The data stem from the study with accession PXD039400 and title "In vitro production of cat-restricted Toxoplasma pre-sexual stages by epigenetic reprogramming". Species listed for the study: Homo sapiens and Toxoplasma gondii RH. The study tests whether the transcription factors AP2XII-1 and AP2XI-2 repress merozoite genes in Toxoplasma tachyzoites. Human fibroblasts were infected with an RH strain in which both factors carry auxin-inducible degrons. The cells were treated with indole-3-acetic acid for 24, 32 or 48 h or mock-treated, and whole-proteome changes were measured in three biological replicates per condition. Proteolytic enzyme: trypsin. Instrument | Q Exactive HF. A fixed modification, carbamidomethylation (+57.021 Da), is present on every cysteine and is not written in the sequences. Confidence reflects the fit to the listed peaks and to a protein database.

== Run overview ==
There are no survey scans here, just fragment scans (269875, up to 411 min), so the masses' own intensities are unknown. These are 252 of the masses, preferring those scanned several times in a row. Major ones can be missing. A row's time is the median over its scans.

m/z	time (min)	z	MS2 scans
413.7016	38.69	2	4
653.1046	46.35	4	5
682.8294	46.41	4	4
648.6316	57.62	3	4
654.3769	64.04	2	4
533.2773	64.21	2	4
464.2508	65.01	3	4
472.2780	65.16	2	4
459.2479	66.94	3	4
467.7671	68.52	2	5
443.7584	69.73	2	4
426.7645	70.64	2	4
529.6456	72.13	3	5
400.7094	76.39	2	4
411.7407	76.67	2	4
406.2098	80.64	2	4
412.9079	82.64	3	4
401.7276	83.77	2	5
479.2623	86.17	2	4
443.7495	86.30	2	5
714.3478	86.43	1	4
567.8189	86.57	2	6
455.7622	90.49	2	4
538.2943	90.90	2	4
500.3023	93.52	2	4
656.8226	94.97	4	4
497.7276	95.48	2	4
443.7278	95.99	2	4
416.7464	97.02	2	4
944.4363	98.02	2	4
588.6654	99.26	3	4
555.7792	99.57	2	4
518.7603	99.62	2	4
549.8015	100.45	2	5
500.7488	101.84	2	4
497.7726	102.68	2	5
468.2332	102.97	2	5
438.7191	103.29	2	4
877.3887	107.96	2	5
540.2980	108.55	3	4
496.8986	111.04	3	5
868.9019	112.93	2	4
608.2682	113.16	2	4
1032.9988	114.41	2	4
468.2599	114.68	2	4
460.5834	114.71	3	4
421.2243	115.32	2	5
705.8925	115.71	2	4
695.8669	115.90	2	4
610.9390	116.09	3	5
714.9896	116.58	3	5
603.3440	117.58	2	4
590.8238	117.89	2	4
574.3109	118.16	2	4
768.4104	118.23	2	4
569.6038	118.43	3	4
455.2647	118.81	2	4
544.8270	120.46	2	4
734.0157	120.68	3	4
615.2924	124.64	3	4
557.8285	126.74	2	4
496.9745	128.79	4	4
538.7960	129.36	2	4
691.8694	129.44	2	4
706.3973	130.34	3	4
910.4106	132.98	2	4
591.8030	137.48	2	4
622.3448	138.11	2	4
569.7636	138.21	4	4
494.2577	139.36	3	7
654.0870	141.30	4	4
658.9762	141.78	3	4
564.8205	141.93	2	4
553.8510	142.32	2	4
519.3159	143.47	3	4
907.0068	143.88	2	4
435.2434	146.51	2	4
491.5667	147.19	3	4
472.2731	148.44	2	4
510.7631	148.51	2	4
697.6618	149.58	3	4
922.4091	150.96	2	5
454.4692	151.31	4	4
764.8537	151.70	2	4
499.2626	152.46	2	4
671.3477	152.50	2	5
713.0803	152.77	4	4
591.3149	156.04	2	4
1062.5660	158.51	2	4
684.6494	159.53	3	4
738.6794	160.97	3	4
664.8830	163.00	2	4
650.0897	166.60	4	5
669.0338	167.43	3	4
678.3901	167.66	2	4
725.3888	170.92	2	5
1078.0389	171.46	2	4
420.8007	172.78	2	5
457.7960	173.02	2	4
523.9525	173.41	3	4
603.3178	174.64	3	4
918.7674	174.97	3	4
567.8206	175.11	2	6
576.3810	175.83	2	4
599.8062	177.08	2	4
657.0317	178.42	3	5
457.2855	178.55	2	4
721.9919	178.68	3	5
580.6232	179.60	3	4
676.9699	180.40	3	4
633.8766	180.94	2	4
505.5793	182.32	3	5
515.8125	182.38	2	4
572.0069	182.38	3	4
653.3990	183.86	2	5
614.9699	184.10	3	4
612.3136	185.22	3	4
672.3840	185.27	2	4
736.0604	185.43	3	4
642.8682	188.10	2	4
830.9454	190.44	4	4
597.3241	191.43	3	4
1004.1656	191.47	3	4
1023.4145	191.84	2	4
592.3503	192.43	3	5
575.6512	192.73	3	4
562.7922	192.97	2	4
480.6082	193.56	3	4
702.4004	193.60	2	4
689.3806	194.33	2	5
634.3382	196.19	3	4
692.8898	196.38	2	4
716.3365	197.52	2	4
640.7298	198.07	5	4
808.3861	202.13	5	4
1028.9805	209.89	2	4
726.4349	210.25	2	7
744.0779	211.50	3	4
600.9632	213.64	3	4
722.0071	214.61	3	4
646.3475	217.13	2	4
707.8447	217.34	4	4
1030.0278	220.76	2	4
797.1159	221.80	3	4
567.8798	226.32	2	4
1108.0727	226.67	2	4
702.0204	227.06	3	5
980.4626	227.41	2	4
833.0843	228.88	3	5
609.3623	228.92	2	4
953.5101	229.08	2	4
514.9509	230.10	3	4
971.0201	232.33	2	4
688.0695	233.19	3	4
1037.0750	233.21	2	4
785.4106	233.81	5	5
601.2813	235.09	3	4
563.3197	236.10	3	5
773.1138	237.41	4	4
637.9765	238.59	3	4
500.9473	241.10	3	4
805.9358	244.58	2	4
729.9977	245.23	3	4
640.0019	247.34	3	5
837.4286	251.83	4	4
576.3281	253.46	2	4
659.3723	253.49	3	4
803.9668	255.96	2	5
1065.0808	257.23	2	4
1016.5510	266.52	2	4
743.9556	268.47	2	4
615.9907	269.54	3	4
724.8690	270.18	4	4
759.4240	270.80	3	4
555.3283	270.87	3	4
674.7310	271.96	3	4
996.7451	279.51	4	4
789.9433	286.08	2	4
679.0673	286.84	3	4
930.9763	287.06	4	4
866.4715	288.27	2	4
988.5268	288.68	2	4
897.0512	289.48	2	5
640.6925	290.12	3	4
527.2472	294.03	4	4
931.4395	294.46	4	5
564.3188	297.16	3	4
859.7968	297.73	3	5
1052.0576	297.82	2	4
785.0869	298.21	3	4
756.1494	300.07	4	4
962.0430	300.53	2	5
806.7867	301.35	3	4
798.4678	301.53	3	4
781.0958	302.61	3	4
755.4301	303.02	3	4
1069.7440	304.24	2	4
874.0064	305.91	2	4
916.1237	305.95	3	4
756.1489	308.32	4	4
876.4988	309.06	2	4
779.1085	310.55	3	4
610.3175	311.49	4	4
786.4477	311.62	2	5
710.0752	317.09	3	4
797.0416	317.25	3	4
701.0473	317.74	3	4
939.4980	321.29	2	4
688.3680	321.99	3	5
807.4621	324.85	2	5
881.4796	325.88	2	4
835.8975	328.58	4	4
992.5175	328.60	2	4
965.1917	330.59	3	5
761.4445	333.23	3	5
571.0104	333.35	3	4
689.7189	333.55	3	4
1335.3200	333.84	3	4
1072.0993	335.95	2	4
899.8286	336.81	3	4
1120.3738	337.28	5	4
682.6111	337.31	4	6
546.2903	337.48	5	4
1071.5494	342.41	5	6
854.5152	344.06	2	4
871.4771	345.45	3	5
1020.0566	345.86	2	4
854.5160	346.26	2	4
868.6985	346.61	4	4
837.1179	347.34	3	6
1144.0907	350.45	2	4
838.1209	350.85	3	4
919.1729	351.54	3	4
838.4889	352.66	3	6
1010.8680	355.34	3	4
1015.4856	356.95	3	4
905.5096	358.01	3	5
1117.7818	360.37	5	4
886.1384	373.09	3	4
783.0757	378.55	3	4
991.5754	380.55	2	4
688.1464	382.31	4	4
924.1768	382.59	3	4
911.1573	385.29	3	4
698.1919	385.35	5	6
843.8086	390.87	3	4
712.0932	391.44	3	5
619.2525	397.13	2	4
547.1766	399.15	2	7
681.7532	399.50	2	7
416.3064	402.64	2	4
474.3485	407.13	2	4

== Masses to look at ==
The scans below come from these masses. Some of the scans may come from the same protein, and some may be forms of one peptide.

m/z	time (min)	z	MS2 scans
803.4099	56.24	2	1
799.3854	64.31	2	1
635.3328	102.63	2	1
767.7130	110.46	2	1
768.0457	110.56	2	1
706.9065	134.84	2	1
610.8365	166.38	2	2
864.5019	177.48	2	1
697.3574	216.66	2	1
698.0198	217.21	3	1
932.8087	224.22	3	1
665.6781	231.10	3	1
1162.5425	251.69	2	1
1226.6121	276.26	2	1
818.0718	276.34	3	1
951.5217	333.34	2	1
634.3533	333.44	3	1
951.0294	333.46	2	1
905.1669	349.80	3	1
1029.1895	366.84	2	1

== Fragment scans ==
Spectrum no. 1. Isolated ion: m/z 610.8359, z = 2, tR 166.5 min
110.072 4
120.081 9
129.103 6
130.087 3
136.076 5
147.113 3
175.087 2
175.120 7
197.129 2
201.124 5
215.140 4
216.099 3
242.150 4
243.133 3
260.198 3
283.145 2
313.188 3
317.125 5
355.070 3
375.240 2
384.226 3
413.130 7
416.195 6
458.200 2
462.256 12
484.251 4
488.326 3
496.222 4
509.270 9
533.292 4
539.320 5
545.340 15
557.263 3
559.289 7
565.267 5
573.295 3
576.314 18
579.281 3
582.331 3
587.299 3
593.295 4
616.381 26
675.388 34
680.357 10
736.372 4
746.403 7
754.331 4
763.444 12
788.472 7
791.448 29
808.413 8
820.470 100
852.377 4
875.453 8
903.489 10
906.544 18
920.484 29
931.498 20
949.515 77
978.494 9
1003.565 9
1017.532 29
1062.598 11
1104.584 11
Peaks accounted for: 175.120 y1, 375.240 y3, 488.326 y4, 545.340 y5, 616.381 y6, 763.444 y7, 820.470 y8, 949.515 y9, 1062.598 y10, 931.498 y9-H2O, 201.124 internal IS, 215.140 internal LE-CO, 242.150 internal AGI, 243.133 internal LE, 120.081 F immonium
Peptide: SALEGFAGIISR [0.99]
Protein: Uncharacterized protein (TGVEG_325100, V4YK78, Toxoplasma gondii)

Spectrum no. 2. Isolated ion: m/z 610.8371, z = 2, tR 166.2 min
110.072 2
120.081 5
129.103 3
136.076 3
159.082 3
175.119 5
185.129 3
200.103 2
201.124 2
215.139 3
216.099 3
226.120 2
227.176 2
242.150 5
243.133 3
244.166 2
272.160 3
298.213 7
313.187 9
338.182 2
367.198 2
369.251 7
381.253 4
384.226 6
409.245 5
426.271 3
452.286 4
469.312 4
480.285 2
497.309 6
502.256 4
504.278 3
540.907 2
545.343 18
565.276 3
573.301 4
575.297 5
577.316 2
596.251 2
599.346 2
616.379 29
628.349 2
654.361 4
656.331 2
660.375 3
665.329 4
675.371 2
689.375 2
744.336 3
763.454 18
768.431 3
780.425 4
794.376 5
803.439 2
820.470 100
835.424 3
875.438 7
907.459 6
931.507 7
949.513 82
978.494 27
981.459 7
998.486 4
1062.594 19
The same precursor as scan 1 and at about the same time. The peaks in common include that scan's y1, y5, y6, y7, y8, y9 and y10.
Peaks accounted for: 175.119 y1, 545.343 y5, 616.379 y6, 763.454 y7, 820.470 y8, 949.513 y9, 1062.594 y10, 272.160 b3, 599.346 y6-NH3, 803.439 y8-NH3, 931.507 y9-H2O, 244.166 a3, 185.129 internal AL, 201.124 internal IS, 215.139 internal LE-CO, 227.176 internal II, 242.150 internal AGI, 243.133 internal LE, 120.081 F immonium
Peptide: SALEGFAGIISR [0.99]
Protein: Uncharacterized protein (TGVEG_325100, V4YK78, Toxoplasma gondii)

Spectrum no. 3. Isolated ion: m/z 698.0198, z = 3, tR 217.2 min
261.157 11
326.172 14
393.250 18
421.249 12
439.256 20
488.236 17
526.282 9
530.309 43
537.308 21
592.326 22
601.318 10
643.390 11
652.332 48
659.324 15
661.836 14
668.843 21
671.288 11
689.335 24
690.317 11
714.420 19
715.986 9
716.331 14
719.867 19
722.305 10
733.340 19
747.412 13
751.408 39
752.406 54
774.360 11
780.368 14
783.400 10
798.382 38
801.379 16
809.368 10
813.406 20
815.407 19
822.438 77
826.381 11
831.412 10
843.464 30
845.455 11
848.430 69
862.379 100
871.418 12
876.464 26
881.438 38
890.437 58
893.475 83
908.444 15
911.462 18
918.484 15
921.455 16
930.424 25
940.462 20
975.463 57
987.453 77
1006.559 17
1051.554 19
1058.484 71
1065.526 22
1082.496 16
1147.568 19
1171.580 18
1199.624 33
Peaks accounted for: 530.309 y5, 643.390 y6, 714.420 y7, 843.464 y8, 1199.624 y11, 668.843 y12++, 890.437 y15++, 809.368 b14++, 881.438 y15-H2O++
Peptide: NPVEQWHQDLEAIGGQLR as its M+2 isotope [0.65]; else N(deam)PVEQWHQDLEAIGGQLR as its M+1 isotope [0.25]
Protein: Uncharacterized protein (TGVEG_325100, V4YK78, Toxoplasma gondii)

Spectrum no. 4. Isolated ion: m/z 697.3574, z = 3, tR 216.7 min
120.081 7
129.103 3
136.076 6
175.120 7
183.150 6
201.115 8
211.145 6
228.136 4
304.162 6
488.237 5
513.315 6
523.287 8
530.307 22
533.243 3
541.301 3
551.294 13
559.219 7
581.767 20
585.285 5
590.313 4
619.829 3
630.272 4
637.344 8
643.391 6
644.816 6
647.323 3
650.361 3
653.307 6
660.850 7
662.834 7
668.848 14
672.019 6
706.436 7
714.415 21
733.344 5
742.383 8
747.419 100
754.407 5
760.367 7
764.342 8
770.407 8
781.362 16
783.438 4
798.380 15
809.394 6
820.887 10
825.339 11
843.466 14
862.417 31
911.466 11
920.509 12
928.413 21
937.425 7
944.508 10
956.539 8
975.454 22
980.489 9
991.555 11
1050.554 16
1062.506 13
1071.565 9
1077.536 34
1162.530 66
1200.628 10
Peaks accounted for: 175.120 y1, 530.307 y5, 643.391 y6, 714.415 y7, 843.466 y8, 956.539 y9, 1071.565 y10, 668.848 y12++, 809.394 b14++
Peptide: NPVEQWHQDLEAIGGQLR [0.90]
Protein: Uncharacterized protein (TGVEG_325100, V4YK78, Toxoplasma gondii)

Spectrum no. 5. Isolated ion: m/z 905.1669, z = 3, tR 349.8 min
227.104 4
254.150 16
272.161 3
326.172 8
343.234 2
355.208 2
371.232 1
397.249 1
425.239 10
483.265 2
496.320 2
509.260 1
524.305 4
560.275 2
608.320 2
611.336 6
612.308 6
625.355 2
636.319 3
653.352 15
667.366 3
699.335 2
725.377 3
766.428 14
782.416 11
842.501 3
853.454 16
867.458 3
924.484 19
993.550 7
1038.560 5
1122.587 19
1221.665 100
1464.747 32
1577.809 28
Peaks accounted for: 355.208 y3, 483.265 y4, 612.308 y5, 782.416 y7, 853.454 y8, 924.484 y9, 1221.665 y12, 611.336 y12++, 1464.747 y14, 1577.809 y15, 272.161 b3, 371.232 b4, 254.150 b3-H2O, 343.234 a4, 227.104 internal PE, 326.172 internal VPE, 425.239 internal VVPE, 524.305 internal PEVVV, 653.352 internal PEVVVE
Peptide: ATVVPEVVVELLNEPSLAAGIEQHAK [0.90]
Protein: Uncharacterized protein (TGVEG_325100, V4YK78, Toxoplasma gondii)

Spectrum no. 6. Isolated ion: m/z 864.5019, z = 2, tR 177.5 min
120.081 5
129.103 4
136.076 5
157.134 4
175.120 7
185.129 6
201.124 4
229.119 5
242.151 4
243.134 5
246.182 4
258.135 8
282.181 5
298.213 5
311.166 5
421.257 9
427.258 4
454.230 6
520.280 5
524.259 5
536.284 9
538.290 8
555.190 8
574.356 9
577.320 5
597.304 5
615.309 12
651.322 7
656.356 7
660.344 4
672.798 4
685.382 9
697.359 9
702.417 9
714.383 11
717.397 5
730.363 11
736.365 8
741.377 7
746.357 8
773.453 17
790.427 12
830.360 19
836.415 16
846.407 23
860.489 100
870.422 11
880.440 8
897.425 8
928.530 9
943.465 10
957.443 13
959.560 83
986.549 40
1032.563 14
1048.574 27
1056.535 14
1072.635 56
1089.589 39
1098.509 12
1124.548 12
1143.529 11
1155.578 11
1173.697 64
Peaks accounted for: 246.182 y2, 574.356 y5, 702.417 y6, 773.453 y7, 860.489 y8, 959.560 y9, 1072.635 y10, 1173.697 y11, 185.129 b2, 298.213 b3, 427.258 b4, 656.356 b6, 129.103 y1-H2O, 685.382 y6-NH3, 538.290 b5-NH3, 157.134 a2, 242.151 internal QI, 243.134 internal LE
Peptide: ALLEQTLVSAQSQIVK [0.99]
Protein: Uncharacterized protein (TGVEG_325100, V4YK78, Toxoplasma gondii)

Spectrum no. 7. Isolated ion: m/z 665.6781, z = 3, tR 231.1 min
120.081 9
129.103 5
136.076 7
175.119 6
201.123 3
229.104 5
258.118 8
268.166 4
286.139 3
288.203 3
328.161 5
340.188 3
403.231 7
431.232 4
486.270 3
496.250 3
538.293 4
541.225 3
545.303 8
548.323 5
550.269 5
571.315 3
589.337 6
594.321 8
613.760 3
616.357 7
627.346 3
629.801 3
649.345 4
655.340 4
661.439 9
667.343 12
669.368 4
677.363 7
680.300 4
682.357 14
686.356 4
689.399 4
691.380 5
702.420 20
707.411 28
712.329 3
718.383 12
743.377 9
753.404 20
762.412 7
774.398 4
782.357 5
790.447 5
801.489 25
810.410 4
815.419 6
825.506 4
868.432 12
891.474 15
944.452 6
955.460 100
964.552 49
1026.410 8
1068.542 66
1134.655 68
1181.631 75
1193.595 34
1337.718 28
Peaks accounted for: 175.119 y1, 403.231 y3, 545.303 y5, 682.357 y6, 753.404 y7, 868.432 y8, 955.460 y9, 1068.542 y10, 1181.631 y11, 1337.718 y13, 669.368 y13++, 286.139 b3, 541.225 b6-H2O, 129.103 a2, 201.123 internal IS
Peptide: VGEASDVGVLISDAHAALDR [0.98]
Protein: Uncharacterized protein (TGVEG_325100, V4YK78, Toxoplasma gondii)
Another precursor seems to contribute: VPGLYVIDSIVR, 2+, precursor 665.89. Ions: 702.420 y6, 801.489 y7, 964.552 y8, 1134.655 y10

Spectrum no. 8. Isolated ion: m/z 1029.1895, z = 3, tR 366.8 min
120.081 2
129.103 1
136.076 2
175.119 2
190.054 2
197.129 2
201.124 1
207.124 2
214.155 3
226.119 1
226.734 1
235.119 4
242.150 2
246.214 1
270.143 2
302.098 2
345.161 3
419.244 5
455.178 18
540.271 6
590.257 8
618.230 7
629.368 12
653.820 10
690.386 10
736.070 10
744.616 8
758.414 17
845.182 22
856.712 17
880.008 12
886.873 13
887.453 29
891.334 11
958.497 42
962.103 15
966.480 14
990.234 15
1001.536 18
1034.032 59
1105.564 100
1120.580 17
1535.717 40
Peaks accounted for: 175.119 y1, 629.368 y5, 758.414 y6, 887.453 y7, 958.497 y8, 1105.564 y9, 1535.717 y13, 1034.032 y18++, 242.150 b2, 455.178 b4-NH3, 653.820 b12-H2O++, 214.155 a2, 201.124 internal SL, 207.124 internal PH-CO, 235.119 internal PH, 419.244 internal LPHA, 120.081 F immonium, 136.076 Y immonium
Peptide: QLDDYIASLPHALLDSDIFAEELNNIR [0.90]
Protein: Uncharacterized protein (TGVEG_325100, V4YK78, Toxoplasma gondii)

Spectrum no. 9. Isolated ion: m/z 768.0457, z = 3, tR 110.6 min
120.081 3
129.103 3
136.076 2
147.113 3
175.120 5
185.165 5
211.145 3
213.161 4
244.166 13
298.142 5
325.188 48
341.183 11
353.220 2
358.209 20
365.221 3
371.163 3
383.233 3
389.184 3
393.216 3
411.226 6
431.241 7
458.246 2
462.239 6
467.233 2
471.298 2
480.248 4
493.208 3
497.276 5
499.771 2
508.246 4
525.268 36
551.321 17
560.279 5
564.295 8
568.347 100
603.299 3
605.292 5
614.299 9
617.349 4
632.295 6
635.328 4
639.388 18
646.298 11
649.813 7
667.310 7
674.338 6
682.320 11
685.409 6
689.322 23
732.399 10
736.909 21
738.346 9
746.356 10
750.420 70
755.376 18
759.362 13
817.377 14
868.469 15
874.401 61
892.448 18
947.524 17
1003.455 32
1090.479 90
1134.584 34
Peaks accounted for: 175.120 y1, 431.241 y4, 560.279 y5, 689.322 y6, 817.377 y7, 874.401 y8, 1003.455 y9, 1090.479 y10, 755.376 b8, 868.469 b9, 667.310 b7-NH3, 738.346 b8-NH3
Peptide: ALAEANNAIQTLSEGQEEAANR as its M+2 isotope [0.90]
Protein: Uncharacterized protein (TGVEG_325100, V4YK78, Toxoplasma gondii)

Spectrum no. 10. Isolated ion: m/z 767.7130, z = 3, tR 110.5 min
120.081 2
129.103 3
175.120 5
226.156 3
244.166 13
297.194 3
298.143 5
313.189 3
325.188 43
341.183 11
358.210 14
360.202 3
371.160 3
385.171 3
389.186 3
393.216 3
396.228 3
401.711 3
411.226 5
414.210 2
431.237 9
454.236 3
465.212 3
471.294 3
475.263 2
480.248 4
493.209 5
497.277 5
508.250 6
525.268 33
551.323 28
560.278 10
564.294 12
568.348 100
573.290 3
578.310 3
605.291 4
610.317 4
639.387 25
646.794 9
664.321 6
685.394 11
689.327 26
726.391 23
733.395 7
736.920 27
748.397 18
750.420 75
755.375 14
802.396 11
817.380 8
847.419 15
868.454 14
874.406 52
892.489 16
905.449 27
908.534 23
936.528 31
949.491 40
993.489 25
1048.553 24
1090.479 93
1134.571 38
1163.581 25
Peaks accounted for: 175.120 y1, 360.202 y3, 431.237 y4, 560.278 y5, 689.327 y6, 817.380 y7, 874.406 y8, 1090.479 y10, 755.375 b8, 868.454 b9, 414.210 y4-NH3, 313.189 internal AIQ
Peptide: ALAEANNAIQTLSEGQEEAANR as its M+1 isotope [0.90]
Protein: Uncharacterized protein (TGVEG_325100, V4YK78, Toxoplasma gondii)

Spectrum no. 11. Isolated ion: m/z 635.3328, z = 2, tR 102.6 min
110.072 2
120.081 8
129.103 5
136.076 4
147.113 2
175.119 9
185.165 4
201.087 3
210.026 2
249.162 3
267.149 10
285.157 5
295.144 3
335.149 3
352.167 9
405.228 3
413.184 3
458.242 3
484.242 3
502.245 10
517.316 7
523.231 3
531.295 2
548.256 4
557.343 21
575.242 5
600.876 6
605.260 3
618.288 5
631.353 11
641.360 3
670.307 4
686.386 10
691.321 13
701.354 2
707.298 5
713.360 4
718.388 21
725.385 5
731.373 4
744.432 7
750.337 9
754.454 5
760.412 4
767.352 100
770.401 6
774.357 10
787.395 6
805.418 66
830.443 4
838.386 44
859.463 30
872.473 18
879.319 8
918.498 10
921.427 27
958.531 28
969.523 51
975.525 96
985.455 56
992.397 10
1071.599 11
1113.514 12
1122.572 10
Peaks accounted for: 175.119 y1, 631.353 y6, 718.388 y7, 805.418 y8, 918.498 y9, 975.525 y10, 295.144 b2, 352.167 b3, 701.354 y7-NH3, 267.149 a2, 120.081 F immonium
Peptide: FFGLSSGQATVR [0.99]
Protein: Uncharacterized protein (TGVEG_325100, V4YK78, Toxoplasma gondii)

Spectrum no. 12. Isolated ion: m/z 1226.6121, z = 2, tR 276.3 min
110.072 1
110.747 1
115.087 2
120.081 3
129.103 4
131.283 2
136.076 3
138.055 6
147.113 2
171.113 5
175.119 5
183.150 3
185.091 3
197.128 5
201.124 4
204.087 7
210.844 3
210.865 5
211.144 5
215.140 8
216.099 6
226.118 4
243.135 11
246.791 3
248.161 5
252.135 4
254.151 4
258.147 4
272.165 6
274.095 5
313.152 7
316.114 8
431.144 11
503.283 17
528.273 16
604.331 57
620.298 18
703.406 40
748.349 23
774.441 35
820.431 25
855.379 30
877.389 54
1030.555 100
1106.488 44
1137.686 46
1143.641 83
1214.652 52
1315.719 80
Peaks accounted for: 147.113 y1, 503.283 y4, 604.331 y5, 703.406 y6, 774.441 y7, 1030.555 y9, 1143.641 y10, 1315.719 y12, 243.135 b2, 528.273 b5, 129.103 y1-H2O, 258.147 y2-H2O, 855.379 b8-H2O, 215.140 a2, 171.113 internal AV, 201.124 internal VT, 216.099 internal TN, 316.114 internal DAE, 431.144 internal DAED, 136.076 Y immonium
Peptide: ELVDAEDTTYTALQQAVTNLEK [0.99]
Protein: Uncharacterized protein (TGVEG_325100, V4YK78, Toxoplasma gondii)

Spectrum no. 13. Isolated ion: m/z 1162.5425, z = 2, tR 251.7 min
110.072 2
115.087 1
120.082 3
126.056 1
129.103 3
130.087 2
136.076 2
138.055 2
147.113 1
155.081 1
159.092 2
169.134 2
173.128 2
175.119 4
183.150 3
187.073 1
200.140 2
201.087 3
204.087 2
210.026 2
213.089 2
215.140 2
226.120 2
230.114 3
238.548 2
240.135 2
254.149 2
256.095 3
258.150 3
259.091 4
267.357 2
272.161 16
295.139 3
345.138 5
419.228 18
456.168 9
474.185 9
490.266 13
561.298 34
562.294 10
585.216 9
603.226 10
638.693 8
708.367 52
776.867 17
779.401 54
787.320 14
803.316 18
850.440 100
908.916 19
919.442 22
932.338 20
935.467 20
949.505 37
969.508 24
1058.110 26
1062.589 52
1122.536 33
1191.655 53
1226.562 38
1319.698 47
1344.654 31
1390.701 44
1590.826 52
Peaks accounted for: 147.113 y1, 419.228 y4, 490.266 y5, 561.298 y6, 708.367 y7, 779.401 y8, 850.440 y9, 949.505 y10, 1062.589 y11, 1191.655 y12, 1319.698 y13, 1590.826 y16, 345.138 b4, 474.185 b5, 603.226 b6, 803.316 b8, 932.338 b9, 129.103 y1-H2O, 130.087 y1-NH3, 258.150 y2-NH3, 256.095 b3-H2O, 456.168 b5-H2O, 585.216 b6-H2O, 201.087 internal AE, 230.114 internal TGA, 259.091 internal EE, 120.082 F immonium
Peptide: DTGAEEEAEAQEIVAAFAASGQK as its M+2 isotope [0.99]
Protein: Uncharacterized protein (TGVEG_325100, V4YK78, Toxoplasma gondii)

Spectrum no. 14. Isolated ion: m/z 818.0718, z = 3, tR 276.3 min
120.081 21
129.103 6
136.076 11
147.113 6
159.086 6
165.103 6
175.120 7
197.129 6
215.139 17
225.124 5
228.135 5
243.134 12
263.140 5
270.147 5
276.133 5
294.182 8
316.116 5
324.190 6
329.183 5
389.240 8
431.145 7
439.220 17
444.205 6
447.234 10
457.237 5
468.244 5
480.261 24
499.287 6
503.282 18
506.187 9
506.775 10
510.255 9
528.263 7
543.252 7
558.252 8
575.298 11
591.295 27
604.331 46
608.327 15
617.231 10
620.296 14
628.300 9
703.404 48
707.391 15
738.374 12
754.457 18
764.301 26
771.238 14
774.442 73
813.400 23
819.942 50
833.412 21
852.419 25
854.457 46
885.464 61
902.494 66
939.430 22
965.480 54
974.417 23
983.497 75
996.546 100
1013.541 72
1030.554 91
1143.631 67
Same neutral mass as scan 12, at another charge and at about the same time. The peaks in common include scan 12's b5, y1, y4, y5, y6, y7, y9 and y10.
Peaks accounted for: 147.113 y1, 389.240 y3, 503.282 y4, 604.331 y5, 703.404 y6, 774.442 y7, 902.494 y8, 1030.554 y9, 1143.631 y10, 243.134 b2, 457.237 b4, 528.263 b5, 974.417 b9, 129.103 y1-H2O, 885.464 y8-NH3, 1013.541 y9-NH3, 506.775 y9-H2O++, 225.124 b2-H2O, 324.190 b3-H2O, 439.220 b4-H2O, 510.255 b5-H2O, 215.139 a2, 228.135 internal NL, 316.116 internal DAE, 329.183 internal TNL, 431.145 internal DAED, 136.076 Y immonium
Peptide: ELVDAEDTTYTALQQAVTNLEK [0.90]
Protein: Uncharacterized protein (TGVEG_325100, V4YK78, Toxoplasma gondii)
Another precursor seems to contribute: FQDNFEFVQWFK, 2+, precursor 817.89. Ions: 276.133 b2, 294.182 y2, 480.261 y3, 707.391 y5, 854.457 y6, 983.497 y7

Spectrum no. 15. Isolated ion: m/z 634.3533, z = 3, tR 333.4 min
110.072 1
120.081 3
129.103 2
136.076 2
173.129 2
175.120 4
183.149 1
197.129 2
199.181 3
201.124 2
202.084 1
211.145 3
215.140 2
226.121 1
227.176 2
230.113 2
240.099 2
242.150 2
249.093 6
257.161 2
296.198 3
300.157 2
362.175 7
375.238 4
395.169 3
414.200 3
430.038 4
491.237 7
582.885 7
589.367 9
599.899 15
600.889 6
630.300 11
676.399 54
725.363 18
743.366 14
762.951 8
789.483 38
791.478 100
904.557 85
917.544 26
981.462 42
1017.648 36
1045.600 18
Peaks accounted for: 175.120 y1, 375.238 y3, 589.367 y5, 676.399 y6, 789.483 y7, 917.544 y8, 1045.600 y9, 230.113 b2, 743.366 b8, 725.363 b8-H2O
Peptide: TQQGASGLIQQLSTLLSR [0.99]
Protein: Uncharacterized protein (TGVEG_325100, V4YK78, Toxoplasma gondii)

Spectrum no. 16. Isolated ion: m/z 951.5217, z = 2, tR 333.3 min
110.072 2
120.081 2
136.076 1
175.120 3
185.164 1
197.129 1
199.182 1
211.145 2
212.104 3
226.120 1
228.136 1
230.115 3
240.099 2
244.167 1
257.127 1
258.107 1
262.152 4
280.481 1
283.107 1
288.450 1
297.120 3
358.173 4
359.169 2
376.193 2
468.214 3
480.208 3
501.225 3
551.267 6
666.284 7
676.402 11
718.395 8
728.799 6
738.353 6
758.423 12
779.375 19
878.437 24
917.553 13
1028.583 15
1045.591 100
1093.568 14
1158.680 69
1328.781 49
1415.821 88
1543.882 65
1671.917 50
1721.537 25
Peaks accounted for: 175.120 y1, 262.152 y2, 676.402 y6, 917.553 y8, 1045.591 y9, 1158.680 y10, 1328.781 y12, 1415.821 y13, 1543.882 y15, 1671.917 y16, 230.115 b2, 358.173 b3, 1028.583 y9-NH3, 212.104 b2-H2O, 468.214 b5-H2O, 257.127 internal QQ
Peptide: TQQGASGLIQQLSTLLSR as its M+1 isotope [0.90]
Protein: Uncharacterized protein (TGVEG_325100, V4YK78, Toxoplasma gondii)

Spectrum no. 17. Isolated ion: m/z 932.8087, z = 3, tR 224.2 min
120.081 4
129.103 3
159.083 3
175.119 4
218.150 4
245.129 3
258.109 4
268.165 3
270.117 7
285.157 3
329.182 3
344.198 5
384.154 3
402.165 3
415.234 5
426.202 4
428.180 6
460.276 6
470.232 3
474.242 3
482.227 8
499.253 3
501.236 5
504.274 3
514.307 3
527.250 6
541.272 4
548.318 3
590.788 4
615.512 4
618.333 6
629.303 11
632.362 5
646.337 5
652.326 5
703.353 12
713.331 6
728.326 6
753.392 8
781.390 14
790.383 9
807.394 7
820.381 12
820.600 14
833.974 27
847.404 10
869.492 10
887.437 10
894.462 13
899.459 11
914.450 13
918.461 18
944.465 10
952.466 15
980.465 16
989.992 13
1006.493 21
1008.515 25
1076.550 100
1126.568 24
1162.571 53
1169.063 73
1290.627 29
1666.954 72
Peaks accounted for: 218.150 y2, 460.276 y4, 646.337 y6, 1008.515 y18++, 1126.568 y20++, 258.109 b3, 781.390 b8, 894.462 b9, 1169.063 b22++, 129.103 y1-H2O, 329.182 y3-H2O, 629.303 y6-NH3, 428.180 b5-H2O, 527.250 b6-H2O, 753.392 a8, 402.165 internal ESAN
Peptide: DAATSVVHITQESANLDREIADIEAK [0.90]
Protein: Uncharacterized protein (TGVEG_325100, V4YK78, Toxoplasma gondii)

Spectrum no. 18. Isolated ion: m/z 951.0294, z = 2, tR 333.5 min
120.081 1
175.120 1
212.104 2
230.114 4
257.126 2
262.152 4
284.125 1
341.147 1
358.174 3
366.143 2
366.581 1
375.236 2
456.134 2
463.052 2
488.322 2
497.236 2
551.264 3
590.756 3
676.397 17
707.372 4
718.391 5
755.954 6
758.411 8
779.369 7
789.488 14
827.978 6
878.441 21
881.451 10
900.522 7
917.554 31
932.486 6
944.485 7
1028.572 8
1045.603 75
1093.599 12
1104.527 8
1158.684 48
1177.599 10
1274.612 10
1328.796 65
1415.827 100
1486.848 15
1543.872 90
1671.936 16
Same neutral mass as scan 15, in a different charge state and at about the same time. Shared peaks include that scan's b2, y1, y3, y6, y7, y8 and y9.
Peaks accounted for: 175.120 y1, 262.152 y2, 375.236 y3, 488.322 y4, 676.397 y6, 789.488 y7, 917.554 y8, 1045.603 y9, 1158.684 y10, 1328.796 y12, 1415.827 y13, 1486.848 y14, 1543.872 y15, 1671.936 y16, 230.114 b2, 358.174 b3, 900.522 y8-NH3, 1028.572 y9-NH3, 212.104 b2-H2O, 341.147 b3-NH3, 257.126 internal QQ
Peptide: TQQGASGLIQQLSTLLSR [0.99]
Protein: Uncharacterized protein (TGVEG_325100, V4YK78, Toxoplasma gondii)

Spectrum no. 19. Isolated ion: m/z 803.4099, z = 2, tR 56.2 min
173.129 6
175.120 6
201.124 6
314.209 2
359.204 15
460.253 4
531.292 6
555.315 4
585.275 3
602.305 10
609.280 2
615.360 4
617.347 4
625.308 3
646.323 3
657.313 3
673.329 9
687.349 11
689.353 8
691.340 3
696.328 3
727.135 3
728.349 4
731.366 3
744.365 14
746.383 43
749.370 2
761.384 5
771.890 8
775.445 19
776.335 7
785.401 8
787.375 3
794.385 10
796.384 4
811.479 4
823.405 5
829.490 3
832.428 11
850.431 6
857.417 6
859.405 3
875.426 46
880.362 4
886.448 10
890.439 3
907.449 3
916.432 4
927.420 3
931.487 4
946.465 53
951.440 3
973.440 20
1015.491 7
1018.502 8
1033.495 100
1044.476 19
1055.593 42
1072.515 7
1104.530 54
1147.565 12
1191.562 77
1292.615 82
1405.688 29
Peaks accounted for: 175.120 y1, 460.253 y4, 531.292 y5, 689.353 y7, 746.383 y8, 875.426 y9, 946.465 y10, 1033.495 y11, 1104.530 y12, 1191.562 y13, 1292.615 y14, 1405.688 y15, 201.124 b2, 314.209 b3, 857.417 y9-H2O, 1015.491 y11-H2O, 744.365 y16-NH3++, 555.315 b6-H2O, 173.129 a2
Peptide: TVLTSASAEGSAAAVDR [0.99]
Protein: Uncharacterized protein (TGVEG_325100, V4YK78, Toxoplasma gondii)
Another precursor seems to contribute: AMAALPHPSAAESQAGGDAAGADPSR, 3+, precursor 802.71. Ions: 359.204 y3, 673.329 y7, 973.440 y11, 1044.476 y12, 1147.565 b12

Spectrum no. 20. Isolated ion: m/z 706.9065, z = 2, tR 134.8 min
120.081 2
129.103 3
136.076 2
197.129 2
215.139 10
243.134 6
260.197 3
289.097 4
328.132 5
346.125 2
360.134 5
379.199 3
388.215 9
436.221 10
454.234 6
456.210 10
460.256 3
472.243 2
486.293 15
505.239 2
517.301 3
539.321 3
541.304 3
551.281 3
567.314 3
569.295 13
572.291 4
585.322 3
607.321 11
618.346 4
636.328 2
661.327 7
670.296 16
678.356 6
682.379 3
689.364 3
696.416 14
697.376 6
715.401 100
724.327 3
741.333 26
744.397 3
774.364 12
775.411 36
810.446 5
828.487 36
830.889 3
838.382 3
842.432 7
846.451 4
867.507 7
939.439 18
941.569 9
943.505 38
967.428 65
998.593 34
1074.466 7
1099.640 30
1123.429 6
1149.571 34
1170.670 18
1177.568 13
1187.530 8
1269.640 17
Peaks accounted for: 260.197 y2, 517.301 y4, 618.346 y5, 715.401 y6, 828.487 y7, 941.569 y8, 998.593 y9, 1099.640 y10, 1170.670 y11, 243.134 b2, 472.243 b5, 585.322 b6, 129.103 y1-H2O, 454.234 b5-H2O, 567.314 b6-H2O, 215.139 a2, 456.210 internal PTEQ, 569.295 internal PTEQL
Peptide: ELATGLLPTEQLK [0.99]
Protein: Uncharacterized protein (TGVEG_325100, V4YK78, Toxoplasma gondii)
Another precursor seems to contribute: RPDWDAPEPIPAPAFGAQGK, 3+, precursor 707.36. Ions: 460.256 y5, 607.321 y6, 670.296 b5, 678.356 y7, 741.333 b6, 775.411 y8, 838.382 b7, 846.451 y9, 943.505 y10, 967.428 b8, 1177.568 b10

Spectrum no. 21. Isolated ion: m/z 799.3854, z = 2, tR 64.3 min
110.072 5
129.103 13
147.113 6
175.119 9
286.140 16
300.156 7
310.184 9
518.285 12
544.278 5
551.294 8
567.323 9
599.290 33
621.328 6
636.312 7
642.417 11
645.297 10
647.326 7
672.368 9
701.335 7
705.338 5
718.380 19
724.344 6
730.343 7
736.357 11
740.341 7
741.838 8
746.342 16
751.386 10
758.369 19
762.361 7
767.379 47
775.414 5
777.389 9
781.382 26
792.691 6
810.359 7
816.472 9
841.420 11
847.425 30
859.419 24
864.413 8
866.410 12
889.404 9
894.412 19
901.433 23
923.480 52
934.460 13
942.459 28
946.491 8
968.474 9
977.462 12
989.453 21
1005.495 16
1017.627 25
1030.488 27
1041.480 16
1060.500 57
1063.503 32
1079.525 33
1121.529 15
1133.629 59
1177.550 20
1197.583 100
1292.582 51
Peaks accounted for: 147.113 y1, 544.278 y4, 989.453 y8, 1060.500 y9, 599.290 y10++, 300.156 b3, 736.357 b7, 864.413 b8, 129.103 y1-H2O, 1121.529 b11-H2O, 110.072 H immonium
Peptide: DALVHAEQSTSFYK as its M+2 isotope [0.80]
Protein: Uncharacterized protein (TGVEG_325100, V4YK78, Toxoplasma gondii), if the peptide is right

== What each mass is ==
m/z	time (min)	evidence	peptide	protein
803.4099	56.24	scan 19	TVLTSASAEGSAAAVDR	Uncharacterized protein (V4YK78)
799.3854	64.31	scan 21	DALVHAEQSTSFYK as its M+2 isotope (uncertain)	Uncharacterized protein (V4YK78), if the peptide is right
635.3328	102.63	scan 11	FFGLSSGQATVR	Uncharacterized protein (V4YK78)
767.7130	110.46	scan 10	ALAEANNAIQTLSEGQEEAANR as its M+1 isotope	Uncharacterized protein (V4YK78)
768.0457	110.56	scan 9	ALAEANNAIQTLSEGQEEAANR as its M+2 isotope	Uncharacterized protein (V4YK78)
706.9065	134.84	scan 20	ELATGLLPTEQLK	Uncharacterized protein (V4YK78)
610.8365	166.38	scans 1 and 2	SALEGFAGIISR	Uncharacterized protein (V4YK78)
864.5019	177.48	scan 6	ALLEQTLVSAQSQIVK	Uncharacterized protein (V4YK78)
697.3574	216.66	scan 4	NPVEQWHQDLEAIGGQLR	Uncharacterized protein (V4YK78)
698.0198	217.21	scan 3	NPVEQWHQDLEAIGGQLR as its M+2 isotope (uncertain)	Uncharacterized protein (V4YK78)
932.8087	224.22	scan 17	DAATSVVHITQESANLDREIADIEAK	Uncharacterized protein (V4YK78)
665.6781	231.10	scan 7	VGEASDVGVLISDAHAALDR	Uncharacterized protein (V4YK78)
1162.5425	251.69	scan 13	DTGAEEEAEAQEIVAAFAASGQK as its M+2 isotope	Uncharacterized protein (V4YK78)
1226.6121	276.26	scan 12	ELVDAEDTTYTALQQAVTNLEK	Uncharacterized protein (V4YK78)
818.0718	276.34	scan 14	ELVDAEDTTYTALQQAVTNLEK	Uncharacterized protein (V4YK78)
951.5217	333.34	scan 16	TQQGASGLIQQLSTLLSR as its M+1 isotope	Uncharacterized protein (V4YK78)
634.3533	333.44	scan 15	TQQGASGLIQQLSTLLSR	Uncharacterized protein (V4YK78)
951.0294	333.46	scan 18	TQQGASGLIQQLSTLLSR	Uncharacterized protein (V4YK78)
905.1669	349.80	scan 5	ATVVPEVVVELLNEPSLAAGIEQHAK	Uncharacterized protein (V4YK78)
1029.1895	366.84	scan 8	QLDDYIASLPHALLDSDIFAEELNNIR	Uncharacterized protein (V4YK78)

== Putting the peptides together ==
- Scans 1, 2, 3, 4, 5, 6, 7, 8, 9, 10, 11, 12, 13, 14, 15, 16, 17, 18, 19 and 20: 14 peptides of Uncharacterized protein (TGVEG_325100, V4YK78, Toxoplasma gondii). These scans cover residues 1383-1404, 1495-1517, 1837-1849, 1909-1920, 1933-1950, 1981-2025, 2105-2121, 2135-2146, 2238-2253, 2288-2313, 2514-2533, 3998-4019 and 4487-4512 of its 4948 residues. Scan 21 may belong here too.